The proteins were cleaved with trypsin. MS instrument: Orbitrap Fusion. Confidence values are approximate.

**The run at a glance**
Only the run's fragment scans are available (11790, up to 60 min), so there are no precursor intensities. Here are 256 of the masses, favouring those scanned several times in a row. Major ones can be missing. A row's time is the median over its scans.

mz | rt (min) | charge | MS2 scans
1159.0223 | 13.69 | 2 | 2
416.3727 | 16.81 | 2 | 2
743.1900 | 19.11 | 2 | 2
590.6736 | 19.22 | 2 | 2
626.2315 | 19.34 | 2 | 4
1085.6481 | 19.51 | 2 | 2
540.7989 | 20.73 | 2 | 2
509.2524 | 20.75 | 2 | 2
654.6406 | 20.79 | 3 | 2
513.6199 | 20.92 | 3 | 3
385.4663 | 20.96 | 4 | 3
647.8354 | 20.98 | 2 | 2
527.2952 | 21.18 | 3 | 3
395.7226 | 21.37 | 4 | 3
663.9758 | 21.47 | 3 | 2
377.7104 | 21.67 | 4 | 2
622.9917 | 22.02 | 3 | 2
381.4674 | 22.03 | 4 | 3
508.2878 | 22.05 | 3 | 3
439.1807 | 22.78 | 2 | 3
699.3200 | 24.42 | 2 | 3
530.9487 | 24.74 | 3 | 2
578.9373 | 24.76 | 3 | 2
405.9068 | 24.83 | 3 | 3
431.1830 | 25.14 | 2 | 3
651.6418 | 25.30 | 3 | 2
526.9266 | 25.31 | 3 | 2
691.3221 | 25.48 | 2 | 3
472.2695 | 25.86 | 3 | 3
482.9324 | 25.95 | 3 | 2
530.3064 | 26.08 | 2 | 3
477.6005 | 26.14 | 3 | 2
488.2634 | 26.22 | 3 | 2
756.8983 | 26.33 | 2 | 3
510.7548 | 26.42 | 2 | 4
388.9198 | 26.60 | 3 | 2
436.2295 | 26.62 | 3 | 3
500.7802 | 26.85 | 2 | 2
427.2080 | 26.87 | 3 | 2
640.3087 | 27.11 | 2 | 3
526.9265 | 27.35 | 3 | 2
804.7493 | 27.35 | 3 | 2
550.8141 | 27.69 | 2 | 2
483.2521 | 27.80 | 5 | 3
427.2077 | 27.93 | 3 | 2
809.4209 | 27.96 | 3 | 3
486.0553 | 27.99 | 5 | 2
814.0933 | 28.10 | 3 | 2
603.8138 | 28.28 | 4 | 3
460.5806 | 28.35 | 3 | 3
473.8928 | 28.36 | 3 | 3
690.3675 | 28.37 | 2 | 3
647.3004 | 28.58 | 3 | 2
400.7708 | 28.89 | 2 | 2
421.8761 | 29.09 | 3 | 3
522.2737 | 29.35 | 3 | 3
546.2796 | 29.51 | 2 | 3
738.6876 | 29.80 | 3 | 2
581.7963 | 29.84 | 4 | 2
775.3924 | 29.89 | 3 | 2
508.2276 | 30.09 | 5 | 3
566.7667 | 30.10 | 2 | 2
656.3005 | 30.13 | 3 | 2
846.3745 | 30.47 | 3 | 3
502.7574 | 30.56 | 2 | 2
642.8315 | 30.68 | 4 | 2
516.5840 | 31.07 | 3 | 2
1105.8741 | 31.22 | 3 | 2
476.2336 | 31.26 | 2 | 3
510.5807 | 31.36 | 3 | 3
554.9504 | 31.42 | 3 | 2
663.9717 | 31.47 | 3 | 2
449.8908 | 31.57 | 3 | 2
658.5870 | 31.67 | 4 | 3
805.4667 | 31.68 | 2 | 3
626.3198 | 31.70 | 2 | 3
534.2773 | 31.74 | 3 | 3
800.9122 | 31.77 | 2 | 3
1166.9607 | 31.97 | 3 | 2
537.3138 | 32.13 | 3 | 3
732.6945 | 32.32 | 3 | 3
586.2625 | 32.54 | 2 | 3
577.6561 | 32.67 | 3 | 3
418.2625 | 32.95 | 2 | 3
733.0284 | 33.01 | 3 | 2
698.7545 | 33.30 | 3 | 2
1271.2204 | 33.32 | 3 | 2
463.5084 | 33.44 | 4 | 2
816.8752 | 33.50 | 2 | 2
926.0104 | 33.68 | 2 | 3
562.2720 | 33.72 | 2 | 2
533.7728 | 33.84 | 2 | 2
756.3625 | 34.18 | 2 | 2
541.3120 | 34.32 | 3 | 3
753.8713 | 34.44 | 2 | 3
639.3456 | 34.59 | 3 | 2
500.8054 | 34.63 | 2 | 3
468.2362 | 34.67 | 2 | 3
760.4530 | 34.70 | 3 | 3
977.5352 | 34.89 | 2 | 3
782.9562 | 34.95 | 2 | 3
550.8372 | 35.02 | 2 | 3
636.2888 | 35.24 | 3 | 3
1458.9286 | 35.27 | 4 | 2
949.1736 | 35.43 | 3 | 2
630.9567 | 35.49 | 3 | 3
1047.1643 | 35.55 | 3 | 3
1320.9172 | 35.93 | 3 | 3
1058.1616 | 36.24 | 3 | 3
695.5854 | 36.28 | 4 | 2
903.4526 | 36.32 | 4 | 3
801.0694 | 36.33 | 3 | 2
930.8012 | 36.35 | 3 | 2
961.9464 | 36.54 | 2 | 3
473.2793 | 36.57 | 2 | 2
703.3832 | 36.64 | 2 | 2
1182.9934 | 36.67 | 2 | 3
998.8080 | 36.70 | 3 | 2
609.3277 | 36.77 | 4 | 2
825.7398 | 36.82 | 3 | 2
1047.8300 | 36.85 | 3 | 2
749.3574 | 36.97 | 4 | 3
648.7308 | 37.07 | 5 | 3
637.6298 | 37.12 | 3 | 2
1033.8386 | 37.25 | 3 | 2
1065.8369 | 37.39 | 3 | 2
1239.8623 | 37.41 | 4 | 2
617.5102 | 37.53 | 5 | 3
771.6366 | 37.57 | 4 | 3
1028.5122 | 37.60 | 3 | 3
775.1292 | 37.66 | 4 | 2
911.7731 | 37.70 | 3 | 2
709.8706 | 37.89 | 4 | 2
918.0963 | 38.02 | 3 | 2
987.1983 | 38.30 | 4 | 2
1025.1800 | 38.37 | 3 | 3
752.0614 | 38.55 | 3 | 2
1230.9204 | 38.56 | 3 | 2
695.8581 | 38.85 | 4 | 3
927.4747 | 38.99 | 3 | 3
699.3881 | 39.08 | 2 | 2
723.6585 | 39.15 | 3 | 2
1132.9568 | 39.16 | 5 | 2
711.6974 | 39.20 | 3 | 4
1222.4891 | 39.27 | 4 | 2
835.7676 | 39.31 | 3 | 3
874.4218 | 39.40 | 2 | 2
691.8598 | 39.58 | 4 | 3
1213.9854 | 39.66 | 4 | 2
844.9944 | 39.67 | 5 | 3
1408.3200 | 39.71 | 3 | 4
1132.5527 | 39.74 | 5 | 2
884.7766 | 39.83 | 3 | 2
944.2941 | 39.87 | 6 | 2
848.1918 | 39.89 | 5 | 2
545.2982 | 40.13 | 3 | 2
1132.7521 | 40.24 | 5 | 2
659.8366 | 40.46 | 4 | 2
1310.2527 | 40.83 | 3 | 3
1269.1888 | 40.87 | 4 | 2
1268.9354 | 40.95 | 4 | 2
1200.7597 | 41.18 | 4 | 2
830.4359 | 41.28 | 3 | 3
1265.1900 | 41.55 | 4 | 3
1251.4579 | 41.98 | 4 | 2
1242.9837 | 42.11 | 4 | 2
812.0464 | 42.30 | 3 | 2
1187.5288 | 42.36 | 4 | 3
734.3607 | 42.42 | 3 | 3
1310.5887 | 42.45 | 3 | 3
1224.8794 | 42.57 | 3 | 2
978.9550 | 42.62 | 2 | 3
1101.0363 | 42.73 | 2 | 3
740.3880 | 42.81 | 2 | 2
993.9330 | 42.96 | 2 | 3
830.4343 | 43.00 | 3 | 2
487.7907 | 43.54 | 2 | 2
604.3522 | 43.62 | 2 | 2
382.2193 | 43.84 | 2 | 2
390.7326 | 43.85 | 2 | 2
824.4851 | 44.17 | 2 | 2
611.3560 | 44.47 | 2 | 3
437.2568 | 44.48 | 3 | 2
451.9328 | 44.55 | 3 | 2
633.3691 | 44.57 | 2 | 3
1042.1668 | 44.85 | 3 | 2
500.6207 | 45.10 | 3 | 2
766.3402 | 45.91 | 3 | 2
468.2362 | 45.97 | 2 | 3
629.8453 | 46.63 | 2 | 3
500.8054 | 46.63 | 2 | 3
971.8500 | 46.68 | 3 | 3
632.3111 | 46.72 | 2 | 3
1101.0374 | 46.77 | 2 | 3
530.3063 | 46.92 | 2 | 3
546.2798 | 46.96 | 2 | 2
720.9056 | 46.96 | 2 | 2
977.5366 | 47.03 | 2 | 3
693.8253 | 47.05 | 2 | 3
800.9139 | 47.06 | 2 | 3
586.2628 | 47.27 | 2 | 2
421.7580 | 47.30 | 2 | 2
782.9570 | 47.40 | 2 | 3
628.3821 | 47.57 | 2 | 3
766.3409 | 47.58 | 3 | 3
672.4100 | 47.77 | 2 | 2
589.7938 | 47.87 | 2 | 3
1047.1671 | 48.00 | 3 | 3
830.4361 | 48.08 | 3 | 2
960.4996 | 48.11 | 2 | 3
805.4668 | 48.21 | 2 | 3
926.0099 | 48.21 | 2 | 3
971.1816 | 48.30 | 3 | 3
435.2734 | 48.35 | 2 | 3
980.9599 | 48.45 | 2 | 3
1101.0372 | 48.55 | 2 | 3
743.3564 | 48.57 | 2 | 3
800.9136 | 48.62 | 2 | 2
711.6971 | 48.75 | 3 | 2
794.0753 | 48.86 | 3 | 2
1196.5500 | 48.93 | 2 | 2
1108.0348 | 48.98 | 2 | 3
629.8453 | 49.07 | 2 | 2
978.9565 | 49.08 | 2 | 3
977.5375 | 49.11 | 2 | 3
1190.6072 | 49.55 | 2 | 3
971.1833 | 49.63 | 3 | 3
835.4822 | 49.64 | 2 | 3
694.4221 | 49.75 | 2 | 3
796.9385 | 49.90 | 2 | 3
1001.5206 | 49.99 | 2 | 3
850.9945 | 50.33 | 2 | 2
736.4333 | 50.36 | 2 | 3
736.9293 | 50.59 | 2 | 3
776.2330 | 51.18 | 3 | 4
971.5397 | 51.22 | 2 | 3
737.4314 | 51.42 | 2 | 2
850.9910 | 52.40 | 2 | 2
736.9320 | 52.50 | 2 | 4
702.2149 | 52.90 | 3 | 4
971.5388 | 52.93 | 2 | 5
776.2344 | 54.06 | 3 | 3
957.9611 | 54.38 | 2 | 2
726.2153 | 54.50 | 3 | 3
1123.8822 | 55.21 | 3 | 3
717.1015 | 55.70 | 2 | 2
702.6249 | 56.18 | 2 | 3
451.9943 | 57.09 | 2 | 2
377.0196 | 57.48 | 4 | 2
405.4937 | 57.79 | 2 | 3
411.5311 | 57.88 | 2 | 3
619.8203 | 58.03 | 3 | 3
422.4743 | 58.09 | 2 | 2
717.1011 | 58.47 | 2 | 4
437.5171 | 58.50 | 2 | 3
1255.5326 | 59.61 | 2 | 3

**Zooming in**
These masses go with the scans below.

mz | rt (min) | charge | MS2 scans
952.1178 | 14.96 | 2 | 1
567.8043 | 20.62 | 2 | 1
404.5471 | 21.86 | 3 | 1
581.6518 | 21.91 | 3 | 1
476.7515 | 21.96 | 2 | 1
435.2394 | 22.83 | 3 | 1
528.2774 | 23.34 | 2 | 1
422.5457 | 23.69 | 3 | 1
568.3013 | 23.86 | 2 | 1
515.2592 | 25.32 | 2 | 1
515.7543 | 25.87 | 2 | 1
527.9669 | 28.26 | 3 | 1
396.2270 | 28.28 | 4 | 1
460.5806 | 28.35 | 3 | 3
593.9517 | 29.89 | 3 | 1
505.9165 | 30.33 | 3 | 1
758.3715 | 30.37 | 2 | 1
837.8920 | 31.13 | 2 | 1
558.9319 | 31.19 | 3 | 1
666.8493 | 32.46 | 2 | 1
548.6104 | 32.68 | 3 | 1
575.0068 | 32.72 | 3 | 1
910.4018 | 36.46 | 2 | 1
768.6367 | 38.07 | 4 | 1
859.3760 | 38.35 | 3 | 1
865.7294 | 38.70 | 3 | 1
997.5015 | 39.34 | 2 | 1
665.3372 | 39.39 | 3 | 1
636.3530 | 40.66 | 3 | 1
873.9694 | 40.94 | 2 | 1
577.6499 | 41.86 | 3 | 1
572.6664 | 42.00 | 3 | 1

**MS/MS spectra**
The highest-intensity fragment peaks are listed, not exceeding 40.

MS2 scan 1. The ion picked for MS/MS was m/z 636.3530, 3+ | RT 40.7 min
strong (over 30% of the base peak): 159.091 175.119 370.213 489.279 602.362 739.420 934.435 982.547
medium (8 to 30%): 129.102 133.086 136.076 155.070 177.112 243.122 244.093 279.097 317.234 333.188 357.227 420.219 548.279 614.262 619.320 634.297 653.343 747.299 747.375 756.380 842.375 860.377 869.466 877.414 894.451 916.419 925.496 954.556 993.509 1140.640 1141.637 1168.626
Ion assignments:
y1+: 175.119
y4+: 489.279
y5+: 602.362
y6+: 739.420
y6++: 370.213
y7+: 925.496
b7+: 756.380
b8+: 869.466
b9+: 982.547
b10+: 1168.626
b11++: 653.343
a9+: 954.556
imm(W): 159.091
Plausible peptides:
1. MSQRPVGILWHLLSNR (very likely)
Further peaks fit a co-eluting peptide: DQGSMLDLIGGGSQQSASR, 3+, precursor 636.30. Ions: b2+ 244.093, y3+ 333.188, y4+ 420.219, y5+ 548.279, b7+ 747.299, b8+ 860.377, y9+ 877.414, y10+ 934.435

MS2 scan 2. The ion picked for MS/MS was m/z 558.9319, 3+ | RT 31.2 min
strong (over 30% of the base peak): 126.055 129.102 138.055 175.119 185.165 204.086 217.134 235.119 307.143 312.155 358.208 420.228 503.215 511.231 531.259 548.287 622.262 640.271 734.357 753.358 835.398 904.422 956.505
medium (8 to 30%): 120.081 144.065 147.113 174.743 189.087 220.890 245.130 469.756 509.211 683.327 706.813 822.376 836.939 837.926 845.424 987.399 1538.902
Ion assignments:
y1+: 147.113
y2+: 307.143
y3+: 420.228
y4+: 548.287
y6+: 734.357
y7+: 835.398
b2+: 235.119
b4+: 511.231
b5+: 640.271
b6+: 753.358
y1-H2O+: 129.102
y4-NH3+: 531.259
y8-H2O+: 904.422
b5-H2O+: 622.262
b7-H2O+: 822.376
internal-ST: 189.087
internal-PF-CO: 217.134
internal-PF: 245.130
internal-PFEE: 503.215
imm(F): 120.081
Plausible peptides:
1. HPFEELSTGEQLC[Carbamidomethyl]K (near certain)

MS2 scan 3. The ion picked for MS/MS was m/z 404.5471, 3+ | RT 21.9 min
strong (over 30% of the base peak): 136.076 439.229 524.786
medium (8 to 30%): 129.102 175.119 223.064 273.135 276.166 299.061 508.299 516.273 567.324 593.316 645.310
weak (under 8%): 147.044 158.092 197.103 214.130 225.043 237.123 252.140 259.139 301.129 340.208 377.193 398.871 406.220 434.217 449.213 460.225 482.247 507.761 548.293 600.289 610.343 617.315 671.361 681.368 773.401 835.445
Ion assignments:
y1+: 175.119
y2+: 276.166
y3+: 439.229
y4+: 567.324
y5+: 681.368
y7+: 835.445
y9++: 524.786
b3+: 377.193
b4+: 434.217
b6+: 645.310
b7+: 773.401
y1-NH3+: 158.092
y2-NH3+: 259.139
y9-NH3++: 516.273
b8-NH3++: 460.225
a4+: 406.220
a6+: 617.315
prec-NH3+++: 398.871
internal-GR: 214.130
imm(Y): 136.076
Plausible peptides:
1. YGRGPNKYTR (near certain)

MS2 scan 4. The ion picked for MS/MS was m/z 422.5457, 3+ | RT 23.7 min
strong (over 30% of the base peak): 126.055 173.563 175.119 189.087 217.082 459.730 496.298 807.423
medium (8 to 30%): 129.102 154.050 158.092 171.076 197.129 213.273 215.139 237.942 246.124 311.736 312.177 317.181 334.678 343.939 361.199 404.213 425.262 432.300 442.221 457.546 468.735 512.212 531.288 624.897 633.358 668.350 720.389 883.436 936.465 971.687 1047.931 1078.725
Ion assignments:
y1+: 175.119
y2+: 312.177
y3+: 425.262
y4+: 496.298
y5+: 633.358
y5++: 317.181
y6+: 720.389
y7+: 807.423
y7++: 404.213
y8+: 936.465
y8++: 468.735
b2+: 217.082
y1-NH3+: 158.092
y8-H2O++: 459.730
a2+: 189.087
Plausible peptides:
1. SELESSHALHR (near certain)

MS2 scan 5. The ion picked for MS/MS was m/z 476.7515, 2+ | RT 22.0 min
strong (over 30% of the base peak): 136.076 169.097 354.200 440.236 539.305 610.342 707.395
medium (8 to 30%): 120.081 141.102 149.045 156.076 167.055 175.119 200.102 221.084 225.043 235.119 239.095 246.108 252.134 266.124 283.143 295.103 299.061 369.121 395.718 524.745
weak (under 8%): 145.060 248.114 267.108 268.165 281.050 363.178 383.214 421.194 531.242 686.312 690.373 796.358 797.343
Ion assignments:
y1+: 175.119
y3+: 383.214
y4+: 440.236
y5+: 539.305
y6+: 610.342
y7+: 707.395
y7++: 354.200
b2+: 145.060
b3+: 246.108
y7-NH3+: 690.373
y8-H2O++: 395.718
internal-PA-CO: 141.102
internal-PA: 169.097
internal-GAH: 266.124
internal-PAV: 268.165
Plausible peptides:
1. SGTPAVGAHR (near certain)

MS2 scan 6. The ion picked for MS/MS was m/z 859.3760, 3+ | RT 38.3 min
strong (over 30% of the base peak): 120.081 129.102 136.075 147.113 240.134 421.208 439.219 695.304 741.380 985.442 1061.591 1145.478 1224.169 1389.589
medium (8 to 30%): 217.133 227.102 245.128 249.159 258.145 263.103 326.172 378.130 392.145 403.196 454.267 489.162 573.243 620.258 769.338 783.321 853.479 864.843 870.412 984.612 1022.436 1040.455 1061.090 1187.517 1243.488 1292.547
Ion assignments:
y1+: 147.113
y3+: 439.219
y6+: 741.380
y7+: 870.412
y8+: 985.442
y9+: 1145.478
y9++: 573.243
y10+: 1292.547
y11+: 1389.589
y11++: 695.304
b2+: 258.145
b3+: 421.208
b8+: 1040.455
b9+: 1187.517
y1-H2O+: 129.102
b2-H2O+: 240.134
b3-H2O+: 403.196
b8-H2O+: 1022.436
internal-FP-CO: 217.133
internal-FP: 245.128
internal-DF: 263.103
internal-DFD: 378.130
internal-EDF: 392.145
imm(F): 120.081
imm(Y): 136.075
Plausible peptides:
1. EKYIEDFDFPFC[Carbamidomethyl]DESSKYEK (near certain)

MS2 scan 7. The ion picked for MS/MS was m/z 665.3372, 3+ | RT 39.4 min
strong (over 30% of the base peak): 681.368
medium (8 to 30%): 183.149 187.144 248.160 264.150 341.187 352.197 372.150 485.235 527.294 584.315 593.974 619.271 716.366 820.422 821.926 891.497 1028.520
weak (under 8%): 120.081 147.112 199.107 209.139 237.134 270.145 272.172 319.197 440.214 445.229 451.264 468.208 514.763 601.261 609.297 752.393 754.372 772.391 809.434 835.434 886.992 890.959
Ion assignments:
y2+: 272.172
y5+: 527.294
y5++: 264.150
y6+: 584.315
y7+: 681.368
y7++: 341.187
y9+: 891.497
b4+: 372.150
b5+: 485.235
b8+: 754.372
b5-NH3+: 468.208
internal-PT: 199.107
internal-PTA: 270.145
internal-PTAFSD: 619.271
imm(F): 120.081
Plausible peptides:
1. ADANIPTAFSDPLPGPSAPR (very likely)
Further peaks fit a co-eluting peptide: TIHVDSTVLHAAEGMLATK, 3+, precursor 665.35. Ions: y1+ 147.112, y2+ 248.160, y3+ 319.197, b3+ 352.197, b4+ 451.264, y8+ 820.422, y10+ 1028.520

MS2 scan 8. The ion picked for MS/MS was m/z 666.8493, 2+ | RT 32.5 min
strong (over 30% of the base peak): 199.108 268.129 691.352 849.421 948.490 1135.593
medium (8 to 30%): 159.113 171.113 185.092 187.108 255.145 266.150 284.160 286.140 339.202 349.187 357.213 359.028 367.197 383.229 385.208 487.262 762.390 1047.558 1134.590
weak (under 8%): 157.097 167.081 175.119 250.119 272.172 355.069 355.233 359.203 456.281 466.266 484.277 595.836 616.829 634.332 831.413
Ion assignments:
y1+: 175.119
y2+: 272.172
y3+: 359.203
y5+: 487.262
y6+: 634.332
y7+: 691.352
y8+: 762.390
y9+: 849.421
y10+: 948.490
y11+: 1047.558
y12+: 1134.590
b2+: 199.108
b3+: 286.140
b4+: 385.208
b5+: 484.277
y2-NH3+: 255.145
y9-H2O+: 831.413
b3-H2O+: 268.129
b4-H2O+: 367.197
b5-H2O+: 466.266
a2+: 171.113
a4+: 357.213
a5+: 456.281
internal-PS-CO: 157.097
internal-SV-CO: 159.113
internal-PS-H2O: 167.081
internal-PS: 185.092
internal-SV: 187.108
internal-PSV-H2O: 266.150
internal-PSV: 284.160
internal-PSVV: 383.229
y12+ 13C: 1135.593
Plausible peptides:
1. TPSVVSAGFGASPR (near certain)

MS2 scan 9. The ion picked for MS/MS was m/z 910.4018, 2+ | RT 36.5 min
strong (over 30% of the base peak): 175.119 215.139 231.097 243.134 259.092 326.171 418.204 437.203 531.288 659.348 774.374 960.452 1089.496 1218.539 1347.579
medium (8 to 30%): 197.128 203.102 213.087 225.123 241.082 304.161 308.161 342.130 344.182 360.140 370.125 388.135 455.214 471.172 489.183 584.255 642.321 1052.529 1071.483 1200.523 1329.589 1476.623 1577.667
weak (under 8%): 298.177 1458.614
Ion assignments:
y1+: 175.119
y2+: 304.161
y3+: 418.204
y4+: 531.288
y5+: 659.348
y6+: 774.374
y7+: 960.452
y8+: 1089.496
y9+: 1218.539
y10+: 1347.579
y11+: 1476.623
y12+: 1577.667
b2+: 243.134
b3+: 344.182
y5-NH3+: 642.321
y8-H2O+: 1071.483
y9-H2O+: 1200.523
y11-H2O+: 1458.614
b2-H2O+: 225.123
b3-H2O+: 326.171
b4-H2O+: 455.214
b5-H2O+: 584.255
a2+: 215.139
internal-TE-CO: 203.102
internal-TE-H2O: 213.087
internal-TE: 231.097
internal-EE-H2O: 241.082
internal-EE: 259.092
internal-TEE-H2O: 342.130
internal-TEE: 360.140
internal-EEE-H2O: 370.125
internal-EEE: 388.135
internal-TEEE: 489.183
Plausible peptides:
1. Q[Deamidated]LTEEEEWDQLNER (near certain)

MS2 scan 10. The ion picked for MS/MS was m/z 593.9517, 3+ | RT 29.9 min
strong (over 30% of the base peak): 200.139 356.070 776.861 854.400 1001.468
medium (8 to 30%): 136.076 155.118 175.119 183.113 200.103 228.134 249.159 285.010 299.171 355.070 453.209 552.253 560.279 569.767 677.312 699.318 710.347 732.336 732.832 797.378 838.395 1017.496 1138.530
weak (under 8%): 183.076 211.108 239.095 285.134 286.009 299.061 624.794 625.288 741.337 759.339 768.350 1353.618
Ion assignments:
y1+: 175.119
y3+: 453.209
y6+: 710.347
y7+: 797.378
y8+: 854.400
y9+: 1001.468
y10+: 1138.530
y10++: 569.767
y12+: 1353.618
y12++: 677.312
y13++: 741.337
y14++: 776.861
b2+: 228.134
b3+: 299.171
y11-H2O++: 624.794
y13-H2O++: 732.336
y13-NH3++: 732.832
y14-NH3++: 768.350
b2-NH3+: 211.108
b6-NH3+: 625.288
a2+: 200.139
internal-AQ: 200.103
internal-HF: 285.134
imm(Y): 136.076
Plausible peptides:
1. NLAQSQHFGSGSIYDR (near certain)

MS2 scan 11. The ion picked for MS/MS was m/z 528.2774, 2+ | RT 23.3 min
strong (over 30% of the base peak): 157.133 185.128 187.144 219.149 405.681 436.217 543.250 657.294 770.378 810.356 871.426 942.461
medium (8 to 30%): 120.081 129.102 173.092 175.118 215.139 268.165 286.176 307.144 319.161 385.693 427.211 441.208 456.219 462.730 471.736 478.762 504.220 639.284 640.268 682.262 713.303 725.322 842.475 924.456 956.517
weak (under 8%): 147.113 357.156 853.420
Ion assignments:
y1+: 147.113
y3+: 319.161
y4+: 456.219
y5+: 543.250
y6+: 657.294
y7+: 770.378
y7++: 385.693
y8+: 871.426
y8++: 436.217
y9+: 942.461
y9++: 471.736
b2+: 185.128
b3+: 286.176
y1-H2O+: 129.102
y6-H2O+: 639.284
y6-NH3+: 640.268
y8-H2O+: 853.420
y8-H2O++: 427.211
y9-H2O+: 924.456
y9-H2O++: 462.730
b3-H2O+: 268.165
a2+: 157.133
internal-AT: 173.092
internal-TL-CO: 187.144
internal-TL: 215.139
Plausible peptides:
1. LATLNSHGDK (near certain)

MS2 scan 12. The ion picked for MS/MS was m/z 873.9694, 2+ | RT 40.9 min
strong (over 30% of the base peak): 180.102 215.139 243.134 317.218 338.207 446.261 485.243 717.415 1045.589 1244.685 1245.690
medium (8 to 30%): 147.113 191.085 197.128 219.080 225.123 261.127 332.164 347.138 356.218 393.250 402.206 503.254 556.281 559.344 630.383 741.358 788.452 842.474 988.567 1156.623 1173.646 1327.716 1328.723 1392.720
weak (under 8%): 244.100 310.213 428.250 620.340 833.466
Ion assignments:
y1+: 147.113
y3+: 317.218
y4+: 446.261
y5+: 559.344
y6+: 630.383
y7+: 717.415
y8+: 788.452
y10+: 988.567
y11+: 1045.589
y12+: 1173.646
y13+: 1244.685
b2+: 243.134
b3+: 356.218
b4+: 503.254
y4-H2O+: 428.250
y12-NH3+: 1156.623
y14-CH4SO+: 1327.716
b2-H2O+: 225.123
b3-H2O+: 338.207
b4-H2O+: 485.243
b5-H2O+: 556.281
b7-H2O+: 741.358
a2+: 215.139
internal-M[Oxidation]A-CO: 191.085
internal-M[Oxidation]A: 219.080
internal-LM[Oxidation]: 261.127
internal-LM[Oxidation]A: 332.164
internal-M[Oxidation]AQ: 347.138
y13+ 13C: 1245.690
y14-CH4SO+ 13C: 1328.723
Plausible peptides:
1. ELLM[Oxidation]AQGLSASALEGLK (near certain)

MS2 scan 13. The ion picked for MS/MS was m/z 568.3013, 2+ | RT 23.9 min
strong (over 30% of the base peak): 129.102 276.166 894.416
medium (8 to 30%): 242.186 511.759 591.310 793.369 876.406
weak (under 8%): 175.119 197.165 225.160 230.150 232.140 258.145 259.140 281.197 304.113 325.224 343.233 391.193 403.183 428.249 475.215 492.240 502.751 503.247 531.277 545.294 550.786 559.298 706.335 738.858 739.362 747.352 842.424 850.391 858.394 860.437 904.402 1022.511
Ion assignments:
y1+: 175.119
y2+: 276.166
y3+: 391.193
y4+: 492.240
y5+: 591.310
y6+: 706.335
y7+: 793.369
y8+: 894.416
y9+: 1022.511
y9++: 511.759
b2+: 242.186
b3+: 343.233
b5+: 545.294
b8+: 860.437
y2-NH3+: 259.140
y4-NH3+: 475.215
y8-H2O+: 876.406
y9-H2O++: 502.751
y9-NH3++: 503.247
b2-NH3+: 225.160
b3-H2O+: 325.224
b8-H2O+: 842.424
prec-H2O++: 559.298
internal-KT: 230.150
internal-TSD: 304.113
internal-TSDV: 403.183
Plausible peptides:
1. IKTSDVTDTR (near certain)

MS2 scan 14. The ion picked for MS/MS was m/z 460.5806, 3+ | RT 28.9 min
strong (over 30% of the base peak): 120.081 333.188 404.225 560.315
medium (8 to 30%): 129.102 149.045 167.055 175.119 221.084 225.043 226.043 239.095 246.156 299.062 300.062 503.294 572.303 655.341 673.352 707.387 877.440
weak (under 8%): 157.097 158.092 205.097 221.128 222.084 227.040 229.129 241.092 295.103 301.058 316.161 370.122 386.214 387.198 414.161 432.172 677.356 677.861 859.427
Ion assignments:
y1+: 175.119
y2+: 246.156
y3+: 333.188
y4+: 404.225
y5+: 503.294
y6+: 560.315
y7+: 707.387
b5+: 572.303
b6+: 673.352
b8+: 877.440
y1-NH3+: 158.092
y2-NH3+: 229.129
y3-NH3+: 316.161
y4-H2O+: 386.214
y4-NH3+: 387.198
b6-H2O+: 655.341
b8-H2O+: 859.427
internal-GV-CO: 129.102
internal-GV: 157.097
internal-FG: 205.097
internal-NSET: 432.172
imm(F): 120.081
Plausible peptides:
1. KLNSETFGVASAR (near certain)

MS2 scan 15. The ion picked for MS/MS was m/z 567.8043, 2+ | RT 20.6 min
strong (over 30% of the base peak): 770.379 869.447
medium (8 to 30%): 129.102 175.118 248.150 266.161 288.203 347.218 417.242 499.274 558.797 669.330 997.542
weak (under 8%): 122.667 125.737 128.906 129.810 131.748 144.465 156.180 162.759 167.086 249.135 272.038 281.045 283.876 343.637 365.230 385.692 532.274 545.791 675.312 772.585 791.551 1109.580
Ion assignments:
y1+: 175.118
y2+: 288.203
y3+: 417.242
y4+: 532.274
y5+: 669.330
y6+: 770.379
y6++: 385.692
y7+: 869.447
y8+: 997.542
y8++: 499.274
b2+: 266.161
b3+: 365.230
b2-H2O+: 248.150
b2-NH3+: 249.135
b3-H2O+: 347.218
prec-H2O++: 558.797
Plausible peptides:
1. HKVTHDELR (near certain)

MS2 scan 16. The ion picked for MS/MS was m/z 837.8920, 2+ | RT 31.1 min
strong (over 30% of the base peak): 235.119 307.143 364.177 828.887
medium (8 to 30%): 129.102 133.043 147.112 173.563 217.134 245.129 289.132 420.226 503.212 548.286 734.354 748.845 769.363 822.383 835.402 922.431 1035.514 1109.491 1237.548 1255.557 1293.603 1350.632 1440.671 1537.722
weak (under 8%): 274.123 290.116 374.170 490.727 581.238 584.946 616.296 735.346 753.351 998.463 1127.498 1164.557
The same neutral mass as scan 2, in a different charge state and at about the same time. The peaks in common include that scan's b2+, b6+, y1+, y2+, y3+, y4+, y6+ and y7+.
Ion assignments:
y1+: 147.112
y2+: 307.143
y3+: 420.226
y4+: 548.286
y6+: 734.354
y7+: 835.402
y8+: 922.431
y9+: 1035.514
y10+: 1164.557
y11+: 1293.603
y12+: 1440.671
y13+: 1537.722
y13++: 769.363
b2+: 235.119
b6+: 753.351
b9+: 998.463
b10+: 1127.498
b11+: 1255.557
y1-H2O+: 129.102
y2-H2O+: 289.132
y2-NH3+: 290.116
b3-H2O+: 364.177
b6-H2O+: 735.346
b7-H2O+: 822.383
b9-H2O++: 490.727
b10-H2O+: 1109.491
b11-H2O+: 1237.548
b12-H2O+: 1350.632
prec-H2O++: 828.887
internal-PF-CO: 217.134
internal-PF: 245.129
internal-LC[Carbamidomethyl]: 274.123
internal-PFE: 374.170
internal-PFEE: 503.212
internal-PFEEL: 616.296
imm(C(cam)): 133.043
Plausible peptides:
1. HPFEELSTGEQLC[Carbamidomethyl]K (near certain)

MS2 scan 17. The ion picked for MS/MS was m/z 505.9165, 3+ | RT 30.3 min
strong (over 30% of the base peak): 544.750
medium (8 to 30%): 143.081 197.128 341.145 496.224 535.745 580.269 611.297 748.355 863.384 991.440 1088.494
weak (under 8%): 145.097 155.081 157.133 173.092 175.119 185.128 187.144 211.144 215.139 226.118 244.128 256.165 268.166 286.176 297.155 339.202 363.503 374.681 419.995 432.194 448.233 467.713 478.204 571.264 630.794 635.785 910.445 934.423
Ion assignments:
y1+: 175.119
y3+: 448.233
y4+: 611.297
y5+: 748.355
y5++: 374.681
y6+: 863.384
y6++: 432.194
y7+: 934.423
y7++: 467.713
y8+: 991.440
y8++: 496.224
y9+: 1088.494
y9++: 544.750
y10++: 580.269
y11++: 630.794
b2+: 143.081
b3+: 256.165
y9-H2O++: 535.745
y10-H2O++: 571.264
b4-H2O+: 339.202
internal-TA-CO: 145.097
internal-PG: 155.081
internal-AL-CO: 157.133
internal-TA: 173.092
internal-AL: 185.128
internal-LT-CO: 187.144
internal-LT-H2O: 197.128
internal-LT: 215.139
internal-APG: 226.118
internal-ALT-H2O: 268.166
internal-ALT: 286.176
internal-APGA: 297.155
internal-PGAD: 341.145
internal-PGADH: 478.204
Plausible peptides:
1. AALTAPGADHYC[Carbamidomethyl]LR (near certain)

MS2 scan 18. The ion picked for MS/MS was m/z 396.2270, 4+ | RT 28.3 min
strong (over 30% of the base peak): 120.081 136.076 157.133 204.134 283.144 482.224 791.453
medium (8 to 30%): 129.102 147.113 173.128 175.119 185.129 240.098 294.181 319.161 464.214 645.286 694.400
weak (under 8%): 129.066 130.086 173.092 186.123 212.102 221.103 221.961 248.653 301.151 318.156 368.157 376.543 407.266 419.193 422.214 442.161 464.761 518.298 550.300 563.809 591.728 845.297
Ion assignments:
y1+: 175.119
y4++: 248.653
y6+: 694.400
y8++: 464.761
y10++: 563.809
b2+: 185.129
a2+: 157.133
Plausible peptides:
1. ALATVPTHPPTHALR (near certain)

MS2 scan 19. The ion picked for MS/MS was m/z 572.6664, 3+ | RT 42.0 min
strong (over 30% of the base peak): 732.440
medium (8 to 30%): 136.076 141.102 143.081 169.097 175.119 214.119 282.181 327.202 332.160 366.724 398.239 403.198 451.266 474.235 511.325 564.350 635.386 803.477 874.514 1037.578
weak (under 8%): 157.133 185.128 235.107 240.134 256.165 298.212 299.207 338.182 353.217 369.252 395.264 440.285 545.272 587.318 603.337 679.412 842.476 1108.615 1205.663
Ion assignments:
y1+: 175.119
y2+: 338.182
y3+: 451.266
y4+: 564.350
y5+: 635.386
y6+: 732.440
y6++: 366.724
y7+: 803.477
y8+: 874.514
y9+: 1037.578
y10+: 1108.615
y11+: 1205.663
y11++: 603.337
b2+: 143.081
b3+: 214.119
b4+: 327.202
b5+: 440.285
b6+: 511.325
b8+: 679.412
b9+: 842.476
a4+: 299.207
internal-AP-CO: 141.102
internal-AL-CO: 157.133
internal-AP: 169.097
internal-AL: 185.128
internal-AY: 235.107
internal-APA: 240.134
internal-AAL: 256.165
internal-LAP: 282.181
internal-ALL: 298.212
internal-PAY: 332.160
internal-LAPA: 353.217
internal-AALL: 369.252
internal-LLAP: 395.264
internal-APAY: 403.198
internal-PAYAA: 474.235
imm(Y): 136.076
Plausible peptides:
1. AAALLAPAYAAPALLYR (near certain)

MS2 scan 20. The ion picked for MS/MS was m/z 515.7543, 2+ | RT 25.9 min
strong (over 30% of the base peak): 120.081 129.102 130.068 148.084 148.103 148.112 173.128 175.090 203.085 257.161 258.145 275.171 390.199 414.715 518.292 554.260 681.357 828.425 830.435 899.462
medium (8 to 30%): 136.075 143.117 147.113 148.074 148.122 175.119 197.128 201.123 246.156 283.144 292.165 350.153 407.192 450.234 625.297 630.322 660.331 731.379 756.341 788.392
Ion assignments:
y1+: 147.113
y2+: 275.171
y3+: 390.199
y4+: 518.292
y5+: 681.357
y6+: 828.425
y6++: 414.715
y7+: 899.462
y7++: 450.234
b2+: 203.085
b3+: 350.153
b6+: 756.341
y1-H2O+: 129.102
y2-H2O+: 257.161
y2-NH3+: 258.145
a2+: 175.090
internal-YK: 292.165
internal-YKD: 407.192
internal-FYKD: 554.260
imm(F): 120.081
imm(Y): 136.075
Plausible peptides:
1. MAFYKDQK (near certain)

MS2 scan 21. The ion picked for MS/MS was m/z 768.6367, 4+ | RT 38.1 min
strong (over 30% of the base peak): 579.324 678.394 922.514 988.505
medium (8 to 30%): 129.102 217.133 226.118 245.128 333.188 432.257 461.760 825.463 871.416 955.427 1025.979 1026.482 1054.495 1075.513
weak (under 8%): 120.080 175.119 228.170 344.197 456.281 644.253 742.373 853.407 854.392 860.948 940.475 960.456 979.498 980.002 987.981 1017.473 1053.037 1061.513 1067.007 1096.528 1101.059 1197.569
Ion assignments:
y1+: 175.119
y3+: 333.188
y4+: 432.257
y5+: 579.324
y6+: 678.394
y7+: 825.463
y8+: 922.514
y8++: 461.760
y15++: 860.948
y18++: 988.505
y20++: 1101.059
b2+: 228.170
b4+: 456.281
b7+: 742.373
b8+: 871.416
b10+: 1096.528
b18++: 960.456
b19++: 1025.979
b20++: 1075.513
b22++: 1197.569
y18-H2O++: 979.498
y18-NH3++: 980.002
b8-H2O+: 853.407
b8-NH3+: 854.392
b19-NH3++: 1017.473
b20-NH3++: 1067.007
internal-PF-CO: 217.133
internal-PQ: 226.118
internal-PF: 245.128
internal-VPF: 344.197
imm(F): 120.080
b19++ 13C: 1026.482
Plausible peptides:
1. VKVEGDNEPQPSAPREEGMVPFVFVGTR (near certain)

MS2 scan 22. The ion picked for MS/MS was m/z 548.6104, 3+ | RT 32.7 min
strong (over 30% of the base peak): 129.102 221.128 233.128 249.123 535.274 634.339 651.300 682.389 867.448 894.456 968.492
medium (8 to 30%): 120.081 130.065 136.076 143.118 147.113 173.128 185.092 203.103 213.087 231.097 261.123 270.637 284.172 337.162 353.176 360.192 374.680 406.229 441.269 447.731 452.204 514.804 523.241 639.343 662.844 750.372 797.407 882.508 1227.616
Ion assignments:
y1+: 147.113
y4+: 406.229
y5+: 535.274
y6+: 634.339
y7+: 797.407
y8+: 894.456
y8++: 447.731
b3+: 337.162
b4+: 523.241
b5+: 651.300
b6+: 750.372
y1-H2O+: 129.102
internal-VPY: 360.192
internal-QHW: 452.204
imm(Y): 136.076
Plausible peptides:
1. AQHWQVPYVETSAK (near certain)

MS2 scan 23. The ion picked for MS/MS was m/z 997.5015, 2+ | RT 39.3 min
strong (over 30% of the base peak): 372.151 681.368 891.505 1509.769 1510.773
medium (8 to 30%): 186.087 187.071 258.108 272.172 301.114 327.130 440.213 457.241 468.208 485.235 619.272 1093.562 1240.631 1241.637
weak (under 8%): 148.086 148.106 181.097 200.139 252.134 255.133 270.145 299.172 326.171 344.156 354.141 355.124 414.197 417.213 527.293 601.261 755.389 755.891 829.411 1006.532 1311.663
Same neutral mass as scan 7, in a different charge state and at about the same time. The peaks in common include scan 7's b4+, b5+, y2+, y5+, y7+ and y9+.
Ion assignments:
y2+: 272.172
y5+: 527.293
y7+: 681.368
y9+: 891.505
y10+: 1006.532
y11+: 1093.562
y12+: 1240.631
y13+: 1311.663
y15+: 1509.769
y15++: 755.389
b2+: 187.071
b3+: 258.108
b4+: 372.151
b5+: 485.235
b4-H2O+: 354.141
b4-NH3+: 355.124
b5-NH3+: 468.208
a4+: 344.156
a5+: 457.241
internal-AN: 186.087
internal-PGP: 252.134
internal-PTA: 270.145
internal-ANI: 299.172
internal-DAN: 301.114
internal-DPL: 326.171
internal-DANI: 414.197
internal-PTAF: 417.213
internal-PTAFSD: 619.272
y15++ 13C: 755.891
y12+ 13C: 1241.637
y15+ 13C: 1510.773
Plausible peptides:
1. ADANIPTAFSDPLPGPSAPR (near certain)

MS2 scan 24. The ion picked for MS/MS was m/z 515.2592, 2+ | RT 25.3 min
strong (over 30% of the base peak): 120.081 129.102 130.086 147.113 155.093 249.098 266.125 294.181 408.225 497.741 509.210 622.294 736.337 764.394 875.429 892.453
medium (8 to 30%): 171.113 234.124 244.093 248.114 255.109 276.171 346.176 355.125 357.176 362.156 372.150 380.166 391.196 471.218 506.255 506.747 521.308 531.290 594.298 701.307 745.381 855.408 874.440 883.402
Ion assignments:
y1+: 147.113
y2+: 294.181
y3+: 408.225
y4+: 521.308
y6+: 764.394
y7+: 892.453
b2+: 266.125
b3+: 380.166
b4+: 509.210
b4++: 255.109
b5+: 622.294
b6+: 736.337
b7+: 883.402
y1-H2O+: 129.102
y1-NH3+: 130.086
y2-H2O+: 276.171
y3-NH3+: 391.196
y7-H2O+: 874.440
y7-NH3+: 875.429
b2-H2O+: 248.114
b2-NH3+: 249.098
b3-H2O+: 362.156
a5+: 594.298
a7+: 855.408
prec-H2O++: 506.255
prec-NH3++: 506.747
internal-NE: 244.093
internal-NEI: 357.176
internal-QNE: 372.150
internal-NEIN: 471.218
imm(F): 120.081
Plausible peptides:
1. HQNEINFK (near certain)

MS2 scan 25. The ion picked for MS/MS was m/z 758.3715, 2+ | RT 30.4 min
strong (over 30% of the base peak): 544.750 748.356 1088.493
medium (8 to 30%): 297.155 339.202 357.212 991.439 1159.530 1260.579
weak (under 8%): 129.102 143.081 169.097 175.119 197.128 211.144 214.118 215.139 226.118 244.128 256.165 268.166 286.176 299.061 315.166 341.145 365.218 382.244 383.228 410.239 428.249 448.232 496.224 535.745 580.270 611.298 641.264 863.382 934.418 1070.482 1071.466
The same neutral mass as scan 17, in a different charge state and at about the same time. Shared peaks include that scan's y5+, y6+, y7+, y8+, y8++, y9+, y9++ and y10++.
Ion assignments:
y1+: 175.119
y3+: 448.232
y4+: 611.298
y5+: 748.356
y6+: 863.382
y7+: 934.418
y8+: 991.439
y8++: 496.224
y9+: 1088.493
y9++: 544.750
y10+: 1159.530
y10++: 580.270
y11+: 1260.579
b2+: 143.081
b3+: 256.165
b4+: 357.212
b5+: 428.249
y9-H2O+: 1070.482
y9-NH3+: 1071.466
y9-H2O++: 535.745
b4-H2O+: 339.202
b5-H2O+: 410.239
internal-AP: 169.097
internal-LT-H2O: 197.128
internal-LT: 215.139
internal-APG: 226.118
internal-ALT-H2O: 268.166
internal-ALT: 286.176
internal-APGA: 297.155
internal-PGAD: 341.145
internal-LTAP: 383.228
internal-PGADHY: 641.264
Plausible peptides:
1. AALTAPGADHYC[Carbamidomethyl]LR (near certain)

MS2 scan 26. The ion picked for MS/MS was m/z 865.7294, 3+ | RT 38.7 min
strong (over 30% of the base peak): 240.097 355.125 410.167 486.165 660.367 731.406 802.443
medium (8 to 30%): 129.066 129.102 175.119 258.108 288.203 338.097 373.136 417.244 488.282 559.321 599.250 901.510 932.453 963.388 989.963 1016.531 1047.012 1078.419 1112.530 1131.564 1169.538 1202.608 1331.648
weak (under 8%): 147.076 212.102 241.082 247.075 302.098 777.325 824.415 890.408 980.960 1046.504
Ion assignments:
y1+: 175.119
y2+: 288.203
y3+: 417.244
y4+: 488.282
y5+: 559.321
y6+: 660.367
y7+: 731.406
y8+: 802.443
y9+: 901.510
y10+: 1016.531
y11+: 1131.564
y12+: 1202.608
y13+: 1331.648
y16++: 824.415
y18++: 932.453
y19++: 989.963
y20++: 1046.504
y22++: 1169.538
b2+: 258.108
b3+: 373.136
y19-H2O++: 980.960
b2-H2O+: 240.097
b2-NH3+: 241.082
b3-H2O+: 355.125
b4-H2O+: 486.165
b5-H2O+: 599.250
internal-DM: 247.075
internal-ADD: 302.098
Plausible peptides:
1. EQDMLDSETSKEADDVAATAAELR (near certain)

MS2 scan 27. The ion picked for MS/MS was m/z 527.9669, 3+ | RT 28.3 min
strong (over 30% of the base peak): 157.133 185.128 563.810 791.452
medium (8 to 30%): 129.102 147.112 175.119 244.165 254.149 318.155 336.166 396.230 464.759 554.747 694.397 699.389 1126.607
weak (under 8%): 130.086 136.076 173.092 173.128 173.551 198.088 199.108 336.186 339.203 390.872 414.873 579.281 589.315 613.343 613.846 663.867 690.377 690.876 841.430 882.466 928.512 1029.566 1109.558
The same neutral mass as scan 18, in a different charge state and at about the same time. Recurring here: that scan's b2+, y1+, y6+, y8++ and y10++.
Ion assignments:
y1+: 175.119
y6+: 694.397
y8+: 928.512
y8++: 464.759
y9+: 1029.566
y10+: 1126.607
y10++: 563.810
y11++: 613.343
y12++: 663.867
y13++: 699.389
b2+: 185.128
b8++: 396.230
y13-H2O++: 690.377
y13-NH3++: 690.876
b4-H2O+: 339.203
a2+: 157.133
prec++: 791.452
internal-AT: 173.092
internal-PT: 199.108
internal-PTH-H2O: 318.155
internal-PTH: 336.166
y11++ 13C: 613.846
Plausible peptides:
1. ALATVPTHPPTHALR (near certain)

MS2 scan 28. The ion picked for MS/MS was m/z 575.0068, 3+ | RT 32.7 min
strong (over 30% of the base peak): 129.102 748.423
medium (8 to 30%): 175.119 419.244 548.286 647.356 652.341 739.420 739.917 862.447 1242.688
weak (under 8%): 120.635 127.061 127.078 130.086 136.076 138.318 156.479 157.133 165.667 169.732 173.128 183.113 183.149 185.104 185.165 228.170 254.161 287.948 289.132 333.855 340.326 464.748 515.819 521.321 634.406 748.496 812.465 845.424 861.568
Ion assignments:
y1+: 175.119
y3+: 419.244
y4+: 548.286
y5+: 647.356
y7+: 862.447
y11+: 1242.688
y13++: 748.423
y14++: 812.465
b2+: 228.170
b8+: 861.568
y2-NH3+: 289.132
y7-NH3+: 845.424
y13-H2O++: 739.420
y13-NH3++: 739.917
internal-PR: 254.161
internal-PRPVA: 521.321
internal-PRPVAL: 634.406
Plausible peptides:
1. VKPRPVALNTVELMR (near certain)

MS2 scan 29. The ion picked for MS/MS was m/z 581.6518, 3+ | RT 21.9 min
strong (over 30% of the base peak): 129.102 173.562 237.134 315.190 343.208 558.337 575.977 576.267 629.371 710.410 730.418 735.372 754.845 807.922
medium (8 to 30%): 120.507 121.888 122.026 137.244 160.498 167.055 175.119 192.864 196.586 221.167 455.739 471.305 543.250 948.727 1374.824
Ion assignments:
y1+: 175.119
y3+: 343.208
y4+: 471.305
y5+: 558.337
y6+: 629.371
y6++: 315.190
y7+: 730.418
y14++: 807.922
b2++: 129.102
y13-NH3++: 735.372
prec-NH3+++: 575.977
Plausible peptides:
1. KKQEELEQTASKPAR (near certain)

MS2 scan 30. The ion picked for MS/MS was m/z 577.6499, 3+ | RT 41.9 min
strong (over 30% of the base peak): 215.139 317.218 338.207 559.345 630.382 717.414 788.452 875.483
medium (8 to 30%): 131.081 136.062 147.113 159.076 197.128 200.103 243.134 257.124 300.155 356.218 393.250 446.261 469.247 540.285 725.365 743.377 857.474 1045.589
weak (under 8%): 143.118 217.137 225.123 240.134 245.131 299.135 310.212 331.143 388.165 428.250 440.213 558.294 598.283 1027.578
Compared with scan 12, the neutral mass is about 16.00 Da lighter. Shared peaks include scan 12's y1+, y3+, y4+, y5+, y6+, y7+, y8+ and y11+.
Ion assignments:
y1+: 147.113
y3+: 317.218
y4+: 446.261
y5+: 559.345
y6+: 630.382
y7+: 717.414
y8+: 788.452
y9+: 875.483
y11+: 1045.589
b2+: 243.134
b3+: 356.218
b5+: 558.294
b7+: 743.377
y4-H2O+: 428.250
y9-H2O+: 857.474
y11-H2O+: 1027.578
b2-H2O+: 225.123
b3-H2O+: 338.207
b4-H2O+: 469.247
b5-H2O+: 540.285
b7-H2O+: 725.365
a2+: 215.139
internal-SA-CO: 131.081
internal-SA: 159.076
internal-AQ: 200.103
internal-LM-CO: 217.137
internal-LM: 245.131
internal-AQG: 257.124
internal-LEG: 300.155
internal-MAQ: 331.143
internal-MAQG: 388.165
Plausible peptides:
1. ELLMAQGLSASALEGLK (near certain)

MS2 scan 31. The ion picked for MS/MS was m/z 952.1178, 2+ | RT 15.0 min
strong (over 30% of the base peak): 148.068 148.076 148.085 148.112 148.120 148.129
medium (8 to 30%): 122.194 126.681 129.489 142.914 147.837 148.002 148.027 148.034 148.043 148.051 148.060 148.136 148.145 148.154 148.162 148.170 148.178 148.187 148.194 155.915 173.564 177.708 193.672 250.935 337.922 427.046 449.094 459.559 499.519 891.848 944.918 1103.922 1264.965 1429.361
Ion assignments: none made
Plausible peptides: unknown

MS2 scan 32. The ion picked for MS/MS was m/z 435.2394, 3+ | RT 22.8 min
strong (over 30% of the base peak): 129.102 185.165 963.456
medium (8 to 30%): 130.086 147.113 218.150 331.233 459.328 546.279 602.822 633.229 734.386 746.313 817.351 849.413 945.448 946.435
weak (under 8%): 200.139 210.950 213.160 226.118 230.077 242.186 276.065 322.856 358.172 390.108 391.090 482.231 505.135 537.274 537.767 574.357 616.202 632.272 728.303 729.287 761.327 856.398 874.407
Ion assignments:
y1+: 147.113
y2+: 218.150
y3+: 331.233
y4+: 459.328
y5+: 574.357
y6+: 734.386
y7+: 849.413
y8+: 963.456
y8++: 482.231
y9++: 546.279
y10++: 602.822
b2+: 213.160
y1-H2O+: 129.102
y1-NH3+: 130.086
y2-H2O+: 200.139
y8-H2O+: 945.448
y8-NH3+: 946.435
y9-H2O++: 537.274
y9-NH3++: 537.767
a2+: 185.165
internal-ND: 230.077
internal-LK: 242.186
internal-DC[Carbamidomethyl]: 276.065
internal-KND: 358.172
internal-NDC[Carbamidomethyl]: 390.108
internal-DC[Carbamidomethyl]D: 391.090
internal-NDC[Carbamidomethyl]D: 505.135
Plausible peptides:
1. VLKNDC[Carbamidomethyl]DKLAK (near certain)

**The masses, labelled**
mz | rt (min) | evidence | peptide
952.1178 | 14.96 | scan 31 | unknown
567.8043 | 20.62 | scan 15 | HKVTHDELR
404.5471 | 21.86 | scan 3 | YGRGPNKYTR
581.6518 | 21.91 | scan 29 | KKQEELEQTASKPAR
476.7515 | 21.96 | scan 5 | SGTPAVGAHR
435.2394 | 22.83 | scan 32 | VLKNDC[Carbamidomethyl]DKLAK
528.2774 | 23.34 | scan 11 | LATLNSHGDK
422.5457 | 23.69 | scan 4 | SELESSHALHR
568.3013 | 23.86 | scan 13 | IKTSDVTDTR
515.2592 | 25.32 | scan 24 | HQNEINFK
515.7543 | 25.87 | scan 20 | MAFYKDQK
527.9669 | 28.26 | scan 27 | ALATVPTHPPTHALR
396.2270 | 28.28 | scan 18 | ALATVPTHPPTHALR
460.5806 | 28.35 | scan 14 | KLNSETFGVASAR
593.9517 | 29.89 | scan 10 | NLAQSQHFGSGSIYDR
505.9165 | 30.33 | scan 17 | AALTAPGADHYC[Carbamidomethyl]LR
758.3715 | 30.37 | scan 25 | AALTAPGADHYC[Carbamidomethyl]LR
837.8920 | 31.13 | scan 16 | HPFEELSTGEQLC[Carbamidomethyl]K
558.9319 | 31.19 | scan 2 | HPFEELSTGEQLC[Carbamidomethyl]K
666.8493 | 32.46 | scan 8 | TPSVVSAGFGASPR
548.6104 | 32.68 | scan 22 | AQHWQVPYVETSAK
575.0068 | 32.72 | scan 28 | VKPRPVALNTVELMR
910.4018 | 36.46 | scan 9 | Q[Deamidated]LTEEEEWDQLNER
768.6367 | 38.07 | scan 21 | VKVEGDNEPQPSAPREEGMVPFVFVGTR
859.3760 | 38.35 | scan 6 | EKYIEDFDFPFC[Carbamidomethyl]DESSKYEK
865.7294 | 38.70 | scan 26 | EQDMLDSETSKEADDVAATAAELR
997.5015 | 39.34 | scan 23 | ADANIPTAFSDPLPGPSAPR
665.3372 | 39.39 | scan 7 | ADANIPTAFSDPLPGPSAPR
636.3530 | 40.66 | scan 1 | MSQRPVGILWHLLSNR
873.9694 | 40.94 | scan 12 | ELLM[Oxidation]AQGLSASALEGLK
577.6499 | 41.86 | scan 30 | ELLMAQGLSASALEGLK
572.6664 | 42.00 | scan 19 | AAALLAPAYAAPALLYR